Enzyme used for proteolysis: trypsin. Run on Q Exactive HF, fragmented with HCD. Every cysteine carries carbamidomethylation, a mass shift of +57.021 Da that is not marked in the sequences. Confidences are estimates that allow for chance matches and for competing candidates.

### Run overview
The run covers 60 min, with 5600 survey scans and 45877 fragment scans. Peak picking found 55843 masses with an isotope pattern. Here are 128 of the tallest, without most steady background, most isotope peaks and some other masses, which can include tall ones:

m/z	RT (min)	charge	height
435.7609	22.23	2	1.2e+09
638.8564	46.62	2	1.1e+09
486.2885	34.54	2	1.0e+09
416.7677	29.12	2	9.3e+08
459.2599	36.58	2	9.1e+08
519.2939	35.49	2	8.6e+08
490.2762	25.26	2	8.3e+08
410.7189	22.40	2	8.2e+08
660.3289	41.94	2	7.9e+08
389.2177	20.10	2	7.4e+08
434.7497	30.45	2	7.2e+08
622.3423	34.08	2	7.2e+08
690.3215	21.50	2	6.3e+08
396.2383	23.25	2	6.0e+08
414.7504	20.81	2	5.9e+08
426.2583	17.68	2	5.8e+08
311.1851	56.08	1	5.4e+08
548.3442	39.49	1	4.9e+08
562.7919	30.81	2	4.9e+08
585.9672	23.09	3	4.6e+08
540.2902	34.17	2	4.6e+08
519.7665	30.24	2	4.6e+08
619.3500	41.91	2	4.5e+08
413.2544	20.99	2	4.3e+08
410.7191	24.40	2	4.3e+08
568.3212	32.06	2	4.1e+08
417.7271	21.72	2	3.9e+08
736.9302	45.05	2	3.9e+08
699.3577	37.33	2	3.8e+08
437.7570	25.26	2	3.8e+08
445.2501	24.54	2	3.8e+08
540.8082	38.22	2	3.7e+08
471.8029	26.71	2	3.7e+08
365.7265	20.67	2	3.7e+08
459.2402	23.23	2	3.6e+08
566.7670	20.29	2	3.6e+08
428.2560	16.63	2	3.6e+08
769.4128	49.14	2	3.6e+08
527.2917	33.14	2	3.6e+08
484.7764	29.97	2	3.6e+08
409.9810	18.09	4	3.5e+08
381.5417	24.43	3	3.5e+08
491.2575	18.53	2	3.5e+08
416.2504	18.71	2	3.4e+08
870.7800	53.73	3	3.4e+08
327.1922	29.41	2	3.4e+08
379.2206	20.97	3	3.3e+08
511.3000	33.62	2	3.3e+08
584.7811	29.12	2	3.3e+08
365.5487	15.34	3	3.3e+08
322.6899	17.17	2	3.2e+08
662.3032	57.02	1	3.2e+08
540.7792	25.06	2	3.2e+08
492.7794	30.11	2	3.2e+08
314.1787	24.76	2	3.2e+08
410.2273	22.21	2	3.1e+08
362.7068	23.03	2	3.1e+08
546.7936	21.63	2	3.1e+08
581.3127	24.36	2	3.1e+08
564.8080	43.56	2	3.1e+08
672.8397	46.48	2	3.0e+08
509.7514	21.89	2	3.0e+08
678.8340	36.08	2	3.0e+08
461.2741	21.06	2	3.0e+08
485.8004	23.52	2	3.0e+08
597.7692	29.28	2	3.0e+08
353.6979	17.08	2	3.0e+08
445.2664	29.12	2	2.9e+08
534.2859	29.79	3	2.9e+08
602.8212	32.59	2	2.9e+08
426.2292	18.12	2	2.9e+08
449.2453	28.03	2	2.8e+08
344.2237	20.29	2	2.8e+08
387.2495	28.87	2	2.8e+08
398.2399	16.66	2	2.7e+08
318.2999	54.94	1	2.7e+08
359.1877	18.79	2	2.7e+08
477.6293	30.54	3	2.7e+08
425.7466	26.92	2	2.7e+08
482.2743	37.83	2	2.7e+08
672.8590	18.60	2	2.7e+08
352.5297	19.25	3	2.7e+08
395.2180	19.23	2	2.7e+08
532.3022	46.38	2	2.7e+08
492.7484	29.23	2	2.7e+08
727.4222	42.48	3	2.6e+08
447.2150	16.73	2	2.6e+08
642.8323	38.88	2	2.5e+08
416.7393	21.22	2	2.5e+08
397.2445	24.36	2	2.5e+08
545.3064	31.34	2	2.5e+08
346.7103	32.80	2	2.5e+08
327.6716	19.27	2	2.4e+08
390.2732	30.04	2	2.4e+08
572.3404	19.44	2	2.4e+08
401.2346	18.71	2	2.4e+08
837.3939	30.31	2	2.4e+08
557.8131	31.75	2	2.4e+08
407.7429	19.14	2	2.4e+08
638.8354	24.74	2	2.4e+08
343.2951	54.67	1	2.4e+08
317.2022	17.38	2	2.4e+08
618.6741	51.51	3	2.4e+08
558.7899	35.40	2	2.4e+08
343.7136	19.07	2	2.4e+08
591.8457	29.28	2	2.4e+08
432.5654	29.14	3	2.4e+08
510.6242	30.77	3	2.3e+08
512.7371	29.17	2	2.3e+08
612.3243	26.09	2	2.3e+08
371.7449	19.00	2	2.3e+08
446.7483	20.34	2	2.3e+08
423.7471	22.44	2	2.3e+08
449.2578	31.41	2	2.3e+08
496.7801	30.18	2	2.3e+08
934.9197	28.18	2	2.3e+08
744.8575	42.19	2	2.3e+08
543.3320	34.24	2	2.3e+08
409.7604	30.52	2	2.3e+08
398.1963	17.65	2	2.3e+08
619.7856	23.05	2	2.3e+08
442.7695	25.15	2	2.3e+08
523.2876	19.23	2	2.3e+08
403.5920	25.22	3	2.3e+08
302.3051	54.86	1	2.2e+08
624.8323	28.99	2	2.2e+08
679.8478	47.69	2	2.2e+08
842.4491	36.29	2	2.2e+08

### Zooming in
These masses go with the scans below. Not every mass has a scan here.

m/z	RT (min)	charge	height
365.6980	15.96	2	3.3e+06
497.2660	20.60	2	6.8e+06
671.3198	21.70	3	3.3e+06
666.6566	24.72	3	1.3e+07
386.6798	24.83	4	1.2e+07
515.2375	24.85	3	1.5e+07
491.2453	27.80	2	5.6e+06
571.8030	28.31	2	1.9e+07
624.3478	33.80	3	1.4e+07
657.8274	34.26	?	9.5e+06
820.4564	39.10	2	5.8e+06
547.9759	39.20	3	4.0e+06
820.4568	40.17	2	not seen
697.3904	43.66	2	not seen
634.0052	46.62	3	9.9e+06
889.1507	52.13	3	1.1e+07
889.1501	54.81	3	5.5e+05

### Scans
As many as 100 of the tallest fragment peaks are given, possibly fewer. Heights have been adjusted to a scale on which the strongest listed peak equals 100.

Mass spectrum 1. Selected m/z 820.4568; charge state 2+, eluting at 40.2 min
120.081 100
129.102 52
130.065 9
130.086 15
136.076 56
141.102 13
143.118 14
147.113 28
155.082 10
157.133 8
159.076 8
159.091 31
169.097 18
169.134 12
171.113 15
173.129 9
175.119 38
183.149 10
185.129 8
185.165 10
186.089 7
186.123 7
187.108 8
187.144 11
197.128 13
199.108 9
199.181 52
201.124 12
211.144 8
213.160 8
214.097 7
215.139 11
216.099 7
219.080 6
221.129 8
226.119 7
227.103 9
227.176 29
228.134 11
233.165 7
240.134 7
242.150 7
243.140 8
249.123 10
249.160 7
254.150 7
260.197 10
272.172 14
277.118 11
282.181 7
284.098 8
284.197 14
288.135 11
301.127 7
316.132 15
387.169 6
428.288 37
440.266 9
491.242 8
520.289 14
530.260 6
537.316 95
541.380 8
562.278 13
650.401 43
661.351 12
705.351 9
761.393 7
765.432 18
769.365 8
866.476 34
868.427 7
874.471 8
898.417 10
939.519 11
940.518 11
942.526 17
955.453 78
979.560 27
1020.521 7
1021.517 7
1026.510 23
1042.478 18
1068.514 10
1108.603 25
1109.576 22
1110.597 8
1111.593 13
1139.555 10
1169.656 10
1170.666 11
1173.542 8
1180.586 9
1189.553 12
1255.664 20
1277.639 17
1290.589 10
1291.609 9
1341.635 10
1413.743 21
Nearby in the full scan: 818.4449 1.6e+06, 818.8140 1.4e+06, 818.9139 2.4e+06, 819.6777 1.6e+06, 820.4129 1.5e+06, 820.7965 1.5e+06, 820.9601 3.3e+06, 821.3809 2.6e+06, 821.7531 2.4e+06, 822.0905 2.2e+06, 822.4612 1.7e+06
Assigned peaks:
175.119,y1
272.172,y2
440.266,y4
537.316,y5
650.401,y6
765.432,y7
866.476,y8
979.560,y9
1108.603,y10
1255.664,y11
1413.743,y13
227.176,b2
284.197,b3
661.351,b6
520.289,y5-NH3
199.181,a2
120.081,imm. F
Assignment: LLGTFELTDIPPAPR
ID confidence: almost certain, 99%

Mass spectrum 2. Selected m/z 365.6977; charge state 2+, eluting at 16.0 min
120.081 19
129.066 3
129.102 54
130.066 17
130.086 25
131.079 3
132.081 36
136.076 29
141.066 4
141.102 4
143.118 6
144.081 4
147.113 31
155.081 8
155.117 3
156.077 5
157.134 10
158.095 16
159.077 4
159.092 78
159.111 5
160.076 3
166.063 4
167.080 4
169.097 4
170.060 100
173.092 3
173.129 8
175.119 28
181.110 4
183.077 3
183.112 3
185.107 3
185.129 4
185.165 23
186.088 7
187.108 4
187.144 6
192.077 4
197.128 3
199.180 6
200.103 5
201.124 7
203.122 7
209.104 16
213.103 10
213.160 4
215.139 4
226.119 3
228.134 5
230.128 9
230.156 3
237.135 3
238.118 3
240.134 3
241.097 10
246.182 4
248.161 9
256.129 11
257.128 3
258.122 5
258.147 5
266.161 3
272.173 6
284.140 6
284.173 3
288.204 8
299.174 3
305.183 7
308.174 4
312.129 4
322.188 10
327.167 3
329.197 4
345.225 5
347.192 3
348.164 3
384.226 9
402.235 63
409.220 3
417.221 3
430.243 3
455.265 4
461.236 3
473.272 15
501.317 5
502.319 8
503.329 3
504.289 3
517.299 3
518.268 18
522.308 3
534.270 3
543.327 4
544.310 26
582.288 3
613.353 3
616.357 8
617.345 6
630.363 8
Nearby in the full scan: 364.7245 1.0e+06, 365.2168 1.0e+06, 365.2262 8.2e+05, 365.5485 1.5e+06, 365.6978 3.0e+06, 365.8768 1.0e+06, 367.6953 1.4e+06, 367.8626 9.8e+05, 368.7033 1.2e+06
Assigned peaks:
147.113,y1
248.161,y2
305.183,y3
402.235,y4
473.272,y5
544.310,y6
258.122,b2
129.102,y1-H2O
130.086,y1-NH3
384.226,y4-H2O
455.265,y5-H2O
228.134,y5-H2O++
230.128,a2
226.119,internal APG
238.118,internal PGT-H2O
240.134,internal AAP
256.129,internal PGT
327.167,internal APGT
159.092,imm. W
Assignment: WAAPGTK
ID confidence: almost certain, 99%

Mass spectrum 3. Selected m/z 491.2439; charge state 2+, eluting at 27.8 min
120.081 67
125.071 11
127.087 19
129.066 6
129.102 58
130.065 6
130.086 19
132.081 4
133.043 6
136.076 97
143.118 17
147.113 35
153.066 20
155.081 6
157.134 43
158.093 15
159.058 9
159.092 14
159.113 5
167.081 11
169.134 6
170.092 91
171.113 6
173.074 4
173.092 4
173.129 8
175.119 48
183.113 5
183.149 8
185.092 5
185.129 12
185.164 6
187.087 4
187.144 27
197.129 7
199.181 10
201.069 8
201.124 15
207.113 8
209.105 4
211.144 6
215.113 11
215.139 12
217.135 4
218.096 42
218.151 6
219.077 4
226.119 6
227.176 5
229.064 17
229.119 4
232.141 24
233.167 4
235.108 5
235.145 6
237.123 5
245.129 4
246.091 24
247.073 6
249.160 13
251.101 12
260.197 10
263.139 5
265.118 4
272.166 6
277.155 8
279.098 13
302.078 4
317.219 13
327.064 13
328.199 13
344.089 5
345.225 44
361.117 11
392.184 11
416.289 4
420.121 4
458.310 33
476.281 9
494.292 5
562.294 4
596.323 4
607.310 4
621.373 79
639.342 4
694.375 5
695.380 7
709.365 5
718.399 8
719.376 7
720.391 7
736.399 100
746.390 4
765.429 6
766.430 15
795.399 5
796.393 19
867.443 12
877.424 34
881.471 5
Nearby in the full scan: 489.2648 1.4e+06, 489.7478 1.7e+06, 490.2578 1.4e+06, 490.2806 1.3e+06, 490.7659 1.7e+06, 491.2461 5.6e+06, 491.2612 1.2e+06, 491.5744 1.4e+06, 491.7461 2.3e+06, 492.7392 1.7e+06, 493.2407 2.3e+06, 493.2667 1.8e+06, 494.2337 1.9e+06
Assigned peaks:
175.119,y1
232.141,y2
345.225,y3
458.310,y4
621.373,y5
736.399,y6
867.443,y7
246.091,b2
361.117,b3
158.093,y1-NH3
215.113,y2-NH3
328.199,y3-NH3
719.376,y6-NH3
229.064,b2-NH3
344.089,b3-NH3
218.096,a2
392.184,internal DYL
136.076,imm. Y
Assignment: NMDYLLGR
ID confidence: almost certain, 99%

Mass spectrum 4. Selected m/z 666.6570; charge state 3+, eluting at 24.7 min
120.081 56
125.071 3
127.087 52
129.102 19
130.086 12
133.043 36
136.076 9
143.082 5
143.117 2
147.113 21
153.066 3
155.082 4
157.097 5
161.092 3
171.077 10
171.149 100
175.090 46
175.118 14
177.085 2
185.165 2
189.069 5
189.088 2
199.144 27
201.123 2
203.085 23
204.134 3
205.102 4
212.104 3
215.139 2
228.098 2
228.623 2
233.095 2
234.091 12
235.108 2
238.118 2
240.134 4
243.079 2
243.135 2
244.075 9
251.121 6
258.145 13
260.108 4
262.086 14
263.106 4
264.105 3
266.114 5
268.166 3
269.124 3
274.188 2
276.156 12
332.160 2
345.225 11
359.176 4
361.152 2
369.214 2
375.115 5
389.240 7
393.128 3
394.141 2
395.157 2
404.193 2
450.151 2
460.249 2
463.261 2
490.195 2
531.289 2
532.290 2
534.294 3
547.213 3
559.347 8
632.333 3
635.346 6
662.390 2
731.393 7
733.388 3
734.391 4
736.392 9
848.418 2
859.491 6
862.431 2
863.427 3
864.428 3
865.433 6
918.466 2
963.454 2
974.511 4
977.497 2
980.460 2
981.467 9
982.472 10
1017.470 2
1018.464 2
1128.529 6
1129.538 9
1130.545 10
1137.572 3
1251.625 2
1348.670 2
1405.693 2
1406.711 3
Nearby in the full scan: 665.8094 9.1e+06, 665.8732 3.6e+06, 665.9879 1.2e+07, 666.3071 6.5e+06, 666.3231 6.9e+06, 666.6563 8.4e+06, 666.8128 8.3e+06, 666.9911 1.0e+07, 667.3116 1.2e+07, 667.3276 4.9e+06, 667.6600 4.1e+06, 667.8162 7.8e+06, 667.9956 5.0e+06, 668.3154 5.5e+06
Assigned peaks:
147.113,y1
276.156,y2
389.240,y3
559.347,y5
731.393,y7
859.491,y8
974.511,y9
1137.572,y10
1251.625,y11
1348.670,y12
1405.693,y13
199.144,b2
359.176,b3
129.102,y1-H2O
130.086,y1-NH3
258.145,y2-H2O
171.149,a2
269.124,internal GPN
361.152,internal VCT
375.115,internal CTM-H2O
393.128,internal CTM
450.151,internal CTMG
490.195,internal PNYD
133.043,imm. C(cam)
136.076,imm. Y
Assignment: VVCTMGPNYDKGDGLLEK selected as M+2
ID confidence: almost certain, 99%

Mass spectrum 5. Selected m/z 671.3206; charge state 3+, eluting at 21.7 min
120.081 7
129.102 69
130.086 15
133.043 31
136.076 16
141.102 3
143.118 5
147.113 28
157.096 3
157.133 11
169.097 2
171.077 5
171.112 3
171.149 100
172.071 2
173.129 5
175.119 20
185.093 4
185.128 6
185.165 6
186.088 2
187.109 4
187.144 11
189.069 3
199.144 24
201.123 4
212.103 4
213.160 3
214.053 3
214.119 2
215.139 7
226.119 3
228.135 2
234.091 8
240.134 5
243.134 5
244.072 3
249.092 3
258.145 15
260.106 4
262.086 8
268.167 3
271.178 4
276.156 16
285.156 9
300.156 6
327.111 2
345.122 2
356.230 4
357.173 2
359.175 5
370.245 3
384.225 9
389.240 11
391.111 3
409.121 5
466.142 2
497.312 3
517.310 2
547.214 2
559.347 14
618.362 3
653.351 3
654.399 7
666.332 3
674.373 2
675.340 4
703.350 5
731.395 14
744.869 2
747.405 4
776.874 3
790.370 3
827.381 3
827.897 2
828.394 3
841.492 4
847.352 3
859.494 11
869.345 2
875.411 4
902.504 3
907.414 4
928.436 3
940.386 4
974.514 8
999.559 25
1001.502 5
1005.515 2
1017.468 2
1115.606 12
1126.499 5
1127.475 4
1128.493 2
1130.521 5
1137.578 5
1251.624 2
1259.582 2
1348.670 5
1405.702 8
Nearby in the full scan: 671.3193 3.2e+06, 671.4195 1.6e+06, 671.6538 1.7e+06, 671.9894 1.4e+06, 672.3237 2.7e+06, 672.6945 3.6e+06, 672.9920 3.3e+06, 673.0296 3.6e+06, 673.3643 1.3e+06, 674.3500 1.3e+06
Assigned peaks:
147.113,y1
276.156,y2
389.240,y3
559.347,y5
674.373,y6
731.395,y7
859.494,y8
974.514,y9
1137.578,y10
1251.624,y11
1348.670,y12
1405.702,y13
703.350,y13++
776.874,y14++
907.414,y16++
199.144,b2
359.175,b3
129.102,y1-H2O
130.086,y1-NH3
258.145,y2-H2O
666.332,y12-NH3++
744.869,y14-CH4SO++
875.411,y16-CH4SO++
171.149,a2
143.118,internal GL-CO
171.112,internal GL
212.103,internal PN
215.139,internal LE-CO
234.091,internal CT-CO
243.134,internal LE
249.092,internal TM[+15.9949]
260.106,internal VC
262.086,internal CT
391.111,internal CTM[+15.9949]-H2O
409.121,internal CTM[+15.9949]
466.142,internal CTM[+15.9949]G
133.043,imm. C(cam)
136.076,imm. Y
Assignment: VVCTM[+15.9949]GPNYDKGDGLLEK
ID confidence: almost certain, 99%

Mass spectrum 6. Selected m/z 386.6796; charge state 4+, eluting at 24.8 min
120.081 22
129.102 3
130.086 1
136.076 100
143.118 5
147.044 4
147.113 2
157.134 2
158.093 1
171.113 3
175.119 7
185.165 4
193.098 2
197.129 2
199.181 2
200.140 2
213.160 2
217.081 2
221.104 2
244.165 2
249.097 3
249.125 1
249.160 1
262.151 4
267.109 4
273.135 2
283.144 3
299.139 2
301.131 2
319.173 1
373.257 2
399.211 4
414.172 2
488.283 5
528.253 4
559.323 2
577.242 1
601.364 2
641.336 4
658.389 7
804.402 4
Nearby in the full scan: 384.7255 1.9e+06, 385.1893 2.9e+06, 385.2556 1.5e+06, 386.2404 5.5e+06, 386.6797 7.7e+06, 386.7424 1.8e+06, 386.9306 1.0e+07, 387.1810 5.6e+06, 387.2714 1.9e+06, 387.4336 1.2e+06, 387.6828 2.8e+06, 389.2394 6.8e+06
Assigned peaks:
175.119,y1
262.151,y2
399.211,y3
528.253,y4
641.336,y5
804.402,y6
158.093,y1-NH3
299.139,a2
249.097,internal EH-H2O
267.109,internal EH
273.135,internal HY-CO
301.131,internal HY
577.242,internal YFEH
120.081,imm. F
136.076,imm. Y
Assignment: YYFEHYIEHSR
ID confidence: almost certain, 99%

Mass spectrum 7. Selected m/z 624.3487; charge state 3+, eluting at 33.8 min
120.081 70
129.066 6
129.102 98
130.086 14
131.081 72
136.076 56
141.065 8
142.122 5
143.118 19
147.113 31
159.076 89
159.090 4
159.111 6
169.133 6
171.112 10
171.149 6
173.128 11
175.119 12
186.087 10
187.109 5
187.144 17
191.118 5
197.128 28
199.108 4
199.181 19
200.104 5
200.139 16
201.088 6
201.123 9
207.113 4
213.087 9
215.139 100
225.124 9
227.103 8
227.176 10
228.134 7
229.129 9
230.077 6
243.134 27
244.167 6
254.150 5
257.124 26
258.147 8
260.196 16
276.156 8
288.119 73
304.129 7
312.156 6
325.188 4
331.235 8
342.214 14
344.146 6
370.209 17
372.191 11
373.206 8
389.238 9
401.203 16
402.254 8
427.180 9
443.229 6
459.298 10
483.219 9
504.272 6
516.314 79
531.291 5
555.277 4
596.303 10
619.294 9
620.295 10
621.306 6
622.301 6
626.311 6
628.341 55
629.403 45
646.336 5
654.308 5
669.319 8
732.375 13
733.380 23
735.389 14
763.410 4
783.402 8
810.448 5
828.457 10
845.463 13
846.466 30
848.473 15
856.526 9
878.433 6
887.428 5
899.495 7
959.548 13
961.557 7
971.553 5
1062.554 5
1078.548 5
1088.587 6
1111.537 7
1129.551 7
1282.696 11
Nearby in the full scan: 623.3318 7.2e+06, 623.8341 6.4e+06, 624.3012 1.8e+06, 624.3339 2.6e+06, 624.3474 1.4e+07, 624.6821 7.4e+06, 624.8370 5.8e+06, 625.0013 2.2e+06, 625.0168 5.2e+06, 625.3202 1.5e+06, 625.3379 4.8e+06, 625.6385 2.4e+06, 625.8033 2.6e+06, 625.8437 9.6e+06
Assigned peaks:
147.113,y1
260.196,y2
331.235,y3
459.298,y5
516.314,y6
629.403,y7
856.526,y10
971.553,y11
1282.696,y14
243.134,b2
1129.551,b11
735.389,b15++
129.102,y1-H2O
130.086,y1-NH3
225.124,b2-H2O
372.191,b3-H2O
443.229,b4-H2O
783.402,b7-H2O
1111.537,b11-H2O
215.139,a2
186.087,internal GGA
200.104,internal GAA
228.134,internal GGL
230.077,internal DGG
257.124,internal GGAA
312.156,internal PDV
427.180,internal PDVD
120.081,imm. F
Assignment: ELFAKPDVDGGLIGGAALK
ID confidence: more likely than not, 75%

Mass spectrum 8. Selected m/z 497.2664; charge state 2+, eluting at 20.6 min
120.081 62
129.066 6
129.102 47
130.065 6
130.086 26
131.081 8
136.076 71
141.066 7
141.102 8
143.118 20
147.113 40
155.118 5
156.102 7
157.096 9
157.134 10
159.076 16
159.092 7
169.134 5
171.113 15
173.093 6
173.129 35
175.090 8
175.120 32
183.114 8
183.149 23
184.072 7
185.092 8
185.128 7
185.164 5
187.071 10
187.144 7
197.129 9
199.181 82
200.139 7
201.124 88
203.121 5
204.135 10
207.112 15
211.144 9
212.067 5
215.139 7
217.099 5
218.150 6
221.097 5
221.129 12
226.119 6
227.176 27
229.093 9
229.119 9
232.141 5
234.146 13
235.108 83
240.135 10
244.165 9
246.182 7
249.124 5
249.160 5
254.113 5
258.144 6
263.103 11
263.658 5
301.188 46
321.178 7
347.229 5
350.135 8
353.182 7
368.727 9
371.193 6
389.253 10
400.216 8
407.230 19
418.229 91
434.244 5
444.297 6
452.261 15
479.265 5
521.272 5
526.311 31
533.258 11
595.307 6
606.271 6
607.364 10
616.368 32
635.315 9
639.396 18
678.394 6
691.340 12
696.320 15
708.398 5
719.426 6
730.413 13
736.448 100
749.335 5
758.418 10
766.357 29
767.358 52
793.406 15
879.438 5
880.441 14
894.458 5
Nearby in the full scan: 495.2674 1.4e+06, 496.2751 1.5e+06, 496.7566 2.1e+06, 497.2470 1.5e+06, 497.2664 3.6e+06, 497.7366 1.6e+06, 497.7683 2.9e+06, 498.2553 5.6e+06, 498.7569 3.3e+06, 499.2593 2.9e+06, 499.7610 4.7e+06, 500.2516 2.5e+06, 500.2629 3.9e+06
Assigned peaks:
147.113,y1
234.146,y2
321.178,y3
418.229,y4
533.258,y5
696.320,y6
767.358,y7
880.441,y8
227.176,b2
129.102,y1-H2O
130.086,y1-NH3
400.216,y4-H2O
199.181,a2
350.135,internal AYD
136.076,imm. Y
Assignment: LLAYDPSSK
ID confidence: almost certain, 99%

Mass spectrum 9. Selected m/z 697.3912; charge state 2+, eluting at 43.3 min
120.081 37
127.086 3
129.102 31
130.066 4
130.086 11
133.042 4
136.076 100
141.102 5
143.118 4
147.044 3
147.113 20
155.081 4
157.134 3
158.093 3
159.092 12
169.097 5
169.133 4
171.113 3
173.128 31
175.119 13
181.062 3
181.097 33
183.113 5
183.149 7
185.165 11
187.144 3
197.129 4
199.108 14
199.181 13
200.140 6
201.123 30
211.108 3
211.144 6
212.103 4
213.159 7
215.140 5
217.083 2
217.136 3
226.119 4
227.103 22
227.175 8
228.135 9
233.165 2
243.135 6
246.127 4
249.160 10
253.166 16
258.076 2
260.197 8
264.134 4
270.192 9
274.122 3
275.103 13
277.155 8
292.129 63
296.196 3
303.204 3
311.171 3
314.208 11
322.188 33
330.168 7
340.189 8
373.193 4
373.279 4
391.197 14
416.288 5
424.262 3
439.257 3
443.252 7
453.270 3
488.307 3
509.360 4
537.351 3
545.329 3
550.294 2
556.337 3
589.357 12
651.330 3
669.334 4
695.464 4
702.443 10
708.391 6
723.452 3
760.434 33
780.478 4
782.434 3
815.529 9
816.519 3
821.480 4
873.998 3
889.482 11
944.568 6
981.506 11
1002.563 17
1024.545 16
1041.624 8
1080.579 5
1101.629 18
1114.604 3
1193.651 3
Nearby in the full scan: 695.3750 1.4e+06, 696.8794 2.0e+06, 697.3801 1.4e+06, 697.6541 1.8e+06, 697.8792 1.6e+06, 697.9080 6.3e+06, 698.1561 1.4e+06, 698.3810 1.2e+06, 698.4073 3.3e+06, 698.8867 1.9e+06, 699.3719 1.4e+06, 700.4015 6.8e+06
Assigned peaks:
147.113,y1
303.204,y3
416.288,y4
545.329,y5
708.391,y6
821.480,y7
981.506,y8
1080.579,y9
1193.651,y10
201.123,b2
314.208,b3
129.102,y1-H2O
130.086,y1-NH3
183.113,b2-H2O
296.196,b3-H2O
173.128,a2
373.193,internal LVC
133.042,imm. C(cam)
136.076,imm. Y
Assignment: SLLVCIYELGVK
ID confidence: almost certain, 99%

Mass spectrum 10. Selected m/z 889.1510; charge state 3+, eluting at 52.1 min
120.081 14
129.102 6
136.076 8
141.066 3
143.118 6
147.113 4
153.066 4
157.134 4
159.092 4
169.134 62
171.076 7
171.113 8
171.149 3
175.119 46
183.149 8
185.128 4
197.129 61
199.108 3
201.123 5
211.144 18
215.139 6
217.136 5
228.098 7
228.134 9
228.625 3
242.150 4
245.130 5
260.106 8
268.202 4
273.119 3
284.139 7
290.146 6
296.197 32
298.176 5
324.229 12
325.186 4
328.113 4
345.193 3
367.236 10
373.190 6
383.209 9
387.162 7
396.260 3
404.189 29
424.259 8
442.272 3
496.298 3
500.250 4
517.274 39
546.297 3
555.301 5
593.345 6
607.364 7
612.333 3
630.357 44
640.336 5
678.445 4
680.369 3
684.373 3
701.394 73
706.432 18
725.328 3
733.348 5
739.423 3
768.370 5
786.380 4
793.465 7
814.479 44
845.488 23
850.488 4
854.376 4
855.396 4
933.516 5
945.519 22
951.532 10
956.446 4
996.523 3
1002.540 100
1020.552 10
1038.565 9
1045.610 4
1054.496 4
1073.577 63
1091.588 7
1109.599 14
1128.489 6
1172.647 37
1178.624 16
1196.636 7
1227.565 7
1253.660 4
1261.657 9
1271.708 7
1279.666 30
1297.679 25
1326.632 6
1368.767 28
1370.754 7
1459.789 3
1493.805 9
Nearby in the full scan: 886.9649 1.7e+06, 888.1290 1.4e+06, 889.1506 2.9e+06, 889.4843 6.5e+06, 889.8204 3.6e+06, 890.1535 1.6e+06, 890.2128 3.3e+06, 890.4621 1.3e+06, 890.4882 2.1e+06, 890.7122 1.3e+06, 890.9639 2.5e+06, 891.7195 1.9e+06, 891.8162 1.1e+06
Assigned peaks:
175.119,y1
290.146,y2
404.189,y3
517.274,y4
630.357,y5
701.394,y6
814.479,y7
945.519,y8
1002.540,y9
1073.577,y10
1172.647,y11
1271.708,y12
1368.767,y13
211.144,b2
324.229,b3
607.364,b5
706.432,b6
793.465,b7
850.488,b8
951.532,b9
1038.565,b10
1109.599,b11
1196.636,b12
1297.679,b13
1493.805,b15
273.119,y2-NH3
387.162,y3-NH3
500.250,y4-NH3
684.373,y6-NH3
933.516,b9-H2O
1020.552,b10-H2O
1091.588,b11-H2O
1178.624,b12-H2O
1279.666,b13-H2O
183.149,a2
143.118,internal VA-CO
157.134,internal LA-CO
169.134,internal PV-CO
171.113,internal VA
185.128,internal LA
197.129,internal PV
199.108,internal TP
217.136,internal ML-CO
228.134,internal IN
245.130,internal ML
260.106,internal AGM
284.139,internal PW
296.197,internal PVV
298.176,internal TPV
367.236,internal PVVA
373.190,internal WVS
383.209,internal PWV
424.259,internal PVVAG
555.301,internal PVVAGM
593.345,internal PLPWV
159.092,imm. W
Assignment: LPLPWVSGTSASTPVVAGMLALINDR
ID confidence: almost certain, 99%
Further peaks fit a co-eluting peptide: VYAVAAHDDADVVITEIGGTVGDIESLPFLEAIR [z=4] - y7 845.488, y9 1045.610, b12 1227.565, b13 1326.632, y13 1459.789

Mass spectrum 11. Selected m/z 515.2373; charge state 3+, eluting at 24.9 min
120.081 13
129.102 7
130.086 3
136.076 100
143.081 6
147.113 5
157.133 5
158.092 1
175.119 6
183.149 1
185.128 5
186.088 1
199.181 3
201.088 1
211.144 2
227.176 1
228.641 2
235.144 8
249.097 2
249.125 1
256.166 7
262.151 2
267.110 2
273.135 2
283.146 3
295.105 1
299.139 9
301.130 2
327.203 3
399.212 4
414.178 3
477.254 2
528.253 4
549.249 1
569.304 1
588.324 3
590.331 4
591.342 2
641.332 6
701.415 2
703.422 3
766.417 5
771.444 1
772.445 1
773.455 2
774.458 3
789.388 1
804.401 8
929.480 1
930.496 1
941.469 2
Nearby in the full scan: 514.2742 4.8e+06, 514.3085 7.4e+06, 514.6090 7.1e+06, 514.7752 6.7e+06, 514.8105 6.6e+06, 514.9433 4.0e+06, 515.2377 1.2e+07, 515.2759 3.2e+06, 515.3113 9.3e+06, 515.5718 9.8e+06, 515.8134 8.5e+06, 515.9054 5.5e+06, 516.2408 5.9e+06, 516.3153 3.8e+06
Same neutral mass as scan 6, at another charge and at about the same time. Shared peaks include that scan's y1, y2, y3, y4, y5 and y6.
Assigned peaks:
175.119,y1
262.151,y2
399.212,y3
528.253,y4
641.332,y5
804.401,y6
158.092,y1-NH3
299.139,a2
249.097,internal EH-H2O
267.110,internal EH
273.135,internal HY-CO
301.130,internal HY
414.178,internal FEH
120.081,imm. F
136.076,imm. Y
Assignment: YYFEHYIEHSR
ID confidence: almost certain, 99%

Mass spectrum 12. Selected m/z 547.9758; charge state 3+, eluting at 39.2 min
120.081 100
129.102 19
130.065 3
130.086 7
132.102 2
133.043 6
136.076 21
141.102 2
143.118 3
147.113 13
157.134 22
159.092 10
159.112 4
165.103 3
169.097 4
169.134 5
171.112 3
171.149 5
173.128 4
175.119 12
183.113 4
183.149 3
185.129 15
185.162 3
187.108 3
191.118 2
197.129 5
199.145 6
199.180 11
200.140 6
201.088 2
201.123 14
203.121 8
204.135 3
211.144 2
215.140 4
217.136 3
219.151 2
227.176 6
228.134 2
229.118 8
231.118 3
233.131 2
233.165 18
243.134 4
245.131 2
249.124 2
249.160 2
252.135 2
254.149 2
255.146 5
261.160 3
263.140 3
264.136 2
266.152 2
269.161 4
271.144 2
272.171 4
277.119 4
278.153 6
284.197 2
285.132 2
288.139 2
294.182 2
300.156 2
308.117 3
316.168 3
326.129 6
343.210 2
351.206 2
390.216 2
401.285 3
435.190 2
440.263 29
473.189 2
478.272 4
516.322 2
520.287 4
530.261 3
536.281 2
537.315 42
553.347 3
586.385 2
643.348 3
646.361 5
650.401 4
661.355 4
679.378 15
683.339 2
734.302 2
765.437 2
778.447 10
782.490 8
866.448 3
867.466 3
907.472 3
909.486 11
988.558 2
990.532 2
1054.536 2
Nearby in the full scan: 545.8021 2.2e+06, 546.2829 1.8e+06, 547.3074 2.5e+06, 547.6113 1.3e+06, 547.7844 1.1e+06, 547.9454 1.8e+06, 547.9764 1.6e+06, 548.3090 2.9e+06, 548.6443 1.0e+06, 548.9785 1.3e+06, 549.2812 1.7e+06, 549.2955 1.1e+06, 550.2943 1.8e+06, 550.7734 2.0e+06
Assigned peaks:
175.119,y1
272.171,y2
343.210,y3
440.263,y4
537.315,y5
269.161,y5++
650.401,y6
227.176,b2
284.197,b3
661.355,b6
255.146,y2-NH3
520.287,y5-NH3
643.348,b6-H2O
199.180,a2
266.152,internal PPA
435.190,internal GTFE
120.081,imm. F
Assignment: LLGTFELTDIPPAPR selected as M+2
ID confidence: almost certain, 99%

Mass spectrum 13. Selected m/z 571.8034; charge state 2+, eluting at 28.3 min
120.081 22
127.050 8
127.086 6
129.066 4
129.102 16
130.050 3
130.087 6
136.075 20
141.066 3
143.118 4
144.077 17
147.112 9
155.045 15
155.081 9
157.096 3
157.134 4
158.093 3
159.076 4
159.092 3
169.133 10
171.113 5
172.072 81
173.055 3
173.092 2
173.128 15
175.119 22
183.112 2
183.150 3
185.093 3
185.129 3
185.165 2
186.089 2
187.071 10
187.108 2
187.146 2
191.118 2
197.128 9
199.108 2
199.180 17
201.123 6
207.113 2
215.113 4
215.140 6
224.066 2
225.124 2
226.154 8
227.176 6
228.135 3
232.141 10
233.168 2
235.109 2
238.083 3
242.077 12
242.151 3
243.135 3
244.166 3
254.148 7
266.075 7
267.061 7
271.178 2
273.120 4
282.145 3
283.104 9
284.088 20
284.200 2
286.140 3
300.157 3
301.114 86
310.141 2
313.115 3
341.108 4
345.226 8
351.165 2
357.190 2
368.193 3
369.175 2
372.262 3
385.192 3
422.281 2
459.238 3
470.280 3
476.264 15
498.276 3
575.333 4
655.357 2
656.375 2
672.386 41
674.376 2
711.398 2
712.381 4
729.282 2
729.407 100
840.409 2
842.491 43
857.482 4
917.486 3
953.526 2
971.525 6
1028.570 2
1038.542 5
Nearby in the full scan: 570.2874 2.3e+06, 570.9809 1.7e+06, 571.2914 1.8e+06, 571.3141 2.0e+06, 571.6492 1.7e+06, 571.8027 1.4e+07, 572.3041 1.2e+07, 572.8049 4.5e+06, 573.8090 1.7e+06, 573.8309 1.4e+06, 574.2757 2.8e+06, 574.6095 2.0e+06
Assigned peaks:
147.112,y1
244.166,y2
372.262,y3
729.407,y6
842.491,y7
971.525,y8
1028.570,y9
172.072,b2
301.114,b3
129.102,y1-H2O
130.087,y1-NH3
226.154,y2-H2O
711.398,y6-H2O
712.381,y6-NH3
953.526,y8-H2O
155.045,b2-NH3
283.104,b3-H2O
284.088,b3-NH3
144.077,a2
273.120,a3
159.076,internal GE-CO
187.071,internal GE
215.140,internal EL-CO
225.124,internal EL-H2O
243.135,internal EL
282.145,internal GEL-H2O
300.157,internal GEL
Assignment: NGELEN[+0.9840]IKPK
ID confidence: highly likely, 90%

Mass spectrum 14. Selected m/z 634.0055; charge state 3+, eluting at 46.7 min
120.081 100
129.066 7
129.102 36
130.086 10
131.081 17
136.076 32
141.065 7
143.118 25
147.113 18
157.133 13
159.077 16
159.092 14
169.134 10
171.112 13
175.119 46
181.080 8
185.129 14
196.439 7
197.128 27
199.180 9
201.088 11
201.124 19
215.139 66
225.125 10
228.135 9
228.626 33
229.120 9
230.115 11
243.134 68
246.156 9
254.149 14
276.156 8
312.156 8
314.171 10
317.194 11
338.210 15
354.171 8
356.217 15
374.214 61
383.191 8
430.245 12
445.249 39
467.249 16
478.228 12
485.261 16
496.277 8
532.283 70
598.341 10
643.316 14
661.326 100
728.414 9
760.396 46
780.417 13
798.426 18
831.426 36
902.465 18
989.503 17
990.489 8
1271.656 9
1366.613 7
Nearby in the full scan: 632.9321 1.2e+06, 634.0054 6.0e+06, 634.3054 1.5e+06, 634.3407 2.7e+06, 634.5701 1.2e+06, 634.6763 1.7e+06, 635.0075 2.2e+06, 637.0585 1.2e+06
Assigned peaks:
175.119,y1
246.156,y2
317.194,y3
374.214,y4
445.249,y5
532.283,y6
661.326,y7
760.396,y8
831.426,y9
902.465,y10
989.503,y11
243.134,b2
356.217,b3
485.261,b4
598.341,b5
798.426,b7
643.316,y7-H2O
225.125,b2-H2O
338.210,b3-H2O
467.249,b4-H2O
780.417,b7-H2O
215.139,a2
129.066,internal AG
131.081,internal SA-CO
141.065,internal SA-H2O
143.118,internal AV-CO
157.133,internal AL-CO
159.077,internal SA
171.112,internal AV
185.129,internal AL
201.088,internal EA
201.124,internal LS
229.120,internal VE
230.115,internal SAA
314.171,internal LEA
Assignment: ELLELEALSAAVESAGAAR
ID confidence: almost certain, 99%

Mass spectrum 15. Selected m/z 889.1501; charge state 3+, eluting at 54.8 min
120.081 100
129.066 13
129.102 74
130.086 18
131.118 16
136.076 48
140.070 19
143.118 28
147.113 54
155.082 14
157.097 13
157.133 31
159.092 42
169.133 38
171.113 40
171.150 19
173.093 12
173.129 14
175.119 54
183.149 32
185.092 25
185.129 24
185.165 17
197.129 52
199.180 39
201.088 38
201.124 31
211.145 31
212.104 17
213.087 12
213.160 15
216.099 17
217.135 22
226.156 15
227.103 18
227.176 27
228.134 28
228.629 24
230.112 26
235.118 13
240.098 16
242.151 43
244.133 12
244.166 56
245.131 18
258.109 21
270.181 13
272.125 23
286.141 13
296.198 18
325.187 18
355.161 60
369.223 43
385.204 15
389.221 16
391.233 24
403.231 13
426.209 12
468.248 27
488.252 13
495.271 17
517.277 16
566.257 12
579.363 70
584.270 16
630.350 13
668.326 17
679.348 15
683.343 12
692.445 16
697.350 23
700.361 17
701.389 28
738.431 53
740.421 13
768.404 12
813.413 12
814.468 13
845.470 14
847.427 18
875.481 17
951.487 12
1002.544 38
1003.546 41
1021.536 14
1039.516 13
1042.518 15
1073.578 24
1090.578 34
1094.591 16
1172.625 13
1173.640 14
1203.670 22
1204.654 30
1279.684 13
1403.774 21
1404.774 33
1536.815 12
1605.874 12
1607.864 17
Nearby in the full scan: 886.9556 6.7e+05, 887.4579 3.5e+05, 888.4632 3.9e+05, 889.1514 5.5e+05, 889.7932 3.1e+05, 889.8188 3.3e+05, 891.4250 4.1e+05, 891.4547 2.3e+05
The same precursor as scan 10, but 3 min later. Recurring here: scan 10's y1, y4, y5, y6, y7, y9, y10 and y11.
Assigned peaks:
175.119,y1
517.277,y4
630.350,y5
701.389,y6
814.468,y7
1002.544,y9
1073.578,y10
1172.625,y11
211.145,b2
1021.536,y21-NH3++
1279.684,b13-H2O
183.149,a2
159.092,imm. W
1003.546,y9 iso1
Assignment: LPLPWVSGTSASTPVVAGMLALINDR
ID confidence: highly likely, 90%

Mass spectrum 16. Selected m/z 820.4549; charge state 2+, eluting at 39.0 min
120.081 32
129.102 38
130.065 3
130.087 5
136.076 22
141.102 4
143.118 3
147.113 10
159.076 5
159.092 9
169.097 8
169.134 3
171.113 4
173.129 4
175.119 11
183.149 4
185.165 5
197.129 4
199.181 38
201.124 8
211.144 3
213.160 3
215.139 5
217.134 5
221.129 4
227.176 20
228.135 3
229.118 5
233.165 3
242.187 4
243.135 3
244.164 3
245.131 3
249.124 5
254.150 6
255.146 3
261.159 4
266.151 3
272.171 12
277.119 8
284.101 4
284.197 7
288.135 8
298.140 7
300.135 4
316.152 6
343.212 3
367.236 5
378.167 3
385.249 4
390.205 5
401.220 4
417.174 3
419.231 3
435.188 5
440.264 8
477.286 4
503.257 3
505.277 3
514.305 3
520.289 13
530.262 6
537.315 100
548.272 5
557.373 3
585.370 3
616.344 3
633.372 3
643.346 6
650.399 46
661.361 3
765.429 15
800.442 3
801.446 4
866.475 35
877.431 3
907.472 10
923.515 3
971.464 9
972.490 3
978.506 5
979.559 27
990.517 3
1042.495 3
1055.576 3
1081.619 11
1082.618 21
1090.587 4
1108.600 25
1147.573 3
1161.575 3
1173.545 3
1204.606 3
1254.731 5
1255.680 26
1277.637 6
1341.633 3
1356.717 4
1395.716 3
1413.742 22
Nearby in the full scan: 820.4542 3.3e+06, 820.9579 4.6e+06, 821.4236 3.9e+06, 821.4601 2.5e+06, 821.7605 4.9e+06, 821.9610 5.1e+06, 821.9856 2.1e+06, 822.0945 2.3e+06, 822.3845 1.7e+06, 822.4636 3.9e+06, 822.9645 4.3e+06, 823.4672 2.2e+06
The same precursor as scan 1. Recurring here: that scan's y5, y6, y7, y8, y9, y10, y11 and y13.
Assigned peaks:
175.119,y1
272.171,y2
343.212,y3
440.264,y4
537.315,y5
650.399,y6
765.429,y7
866.475,y8
979.559,y9
1108.600,y10
1255.680,y11
1356.717,y12
1413.742,y13
227.176,b2
284.197,b3
385.249,b4
661.361,b6
990.517,b9
255.146,y2-NH3
520.289,y5-NH3
633.372,y6-NH3
1090.587,y10-H2O
367.236,b4-H2O
514.305,b5-H2O
643.346,b6-H2O
199.181,a2
141.102,internal PA-CO
143.118,internal LG-CO
159.076,internal GT
169.097,internal PA
171.113,internal LG
183.149,internal IP-CO
197.129,internal LT-H2O
201.124,internal DI-CO
211.144,internal IP
215.139,internal LT
221.129,internal TF-CO
229.118,internal DI
243.135,internal EL
249.124,internal TF
266.151,internal PPA
277.119,internal FE
378.167,internal TFE
390.205,internal FEL
419.231,internal LGTF
435.188,internal GTFE
120.081,imm. F
Assignment: LLGTFELTDIPPAPR
ID confidence: almost certain, 99%

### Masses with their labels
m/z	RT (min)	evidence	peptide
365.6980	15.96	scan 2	WAAPGTK
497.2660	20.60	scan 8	LLAYDPSSK
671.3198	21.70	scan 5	VVCTM[+15.9949]GPNYDKGDGLLEK
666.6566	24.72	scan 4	VVCTMGPNYDKGDGLLEK selected as M+2
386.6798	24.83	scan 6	YYFEHYIEHSR
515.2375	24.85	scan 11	YYFEHYIEHSR
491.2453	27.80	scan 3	NMDYLLGR
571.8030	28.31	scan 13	NGELEN[+0.9840]IKPK
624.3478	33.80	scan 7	ELFAKPDVDGGLIGGAALK (uncertain)
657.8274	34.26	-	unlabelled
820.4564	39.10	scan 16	LLGTFELTDIPPAPR
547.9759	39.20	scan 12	LLGTFELTDIPPAPR selected as M+2
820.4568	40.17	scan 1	LLGTFELTDIPPAPR
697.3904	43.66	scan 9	SLLVCIYELGVK
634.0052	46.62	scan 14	ELLELEALSAAVESAGAAR
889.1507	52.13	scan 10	LPLPWVSGTSASTPVVAGMLALINDR
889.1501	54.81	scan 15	LPLPWVSGTSASTPVVAGMLALINDR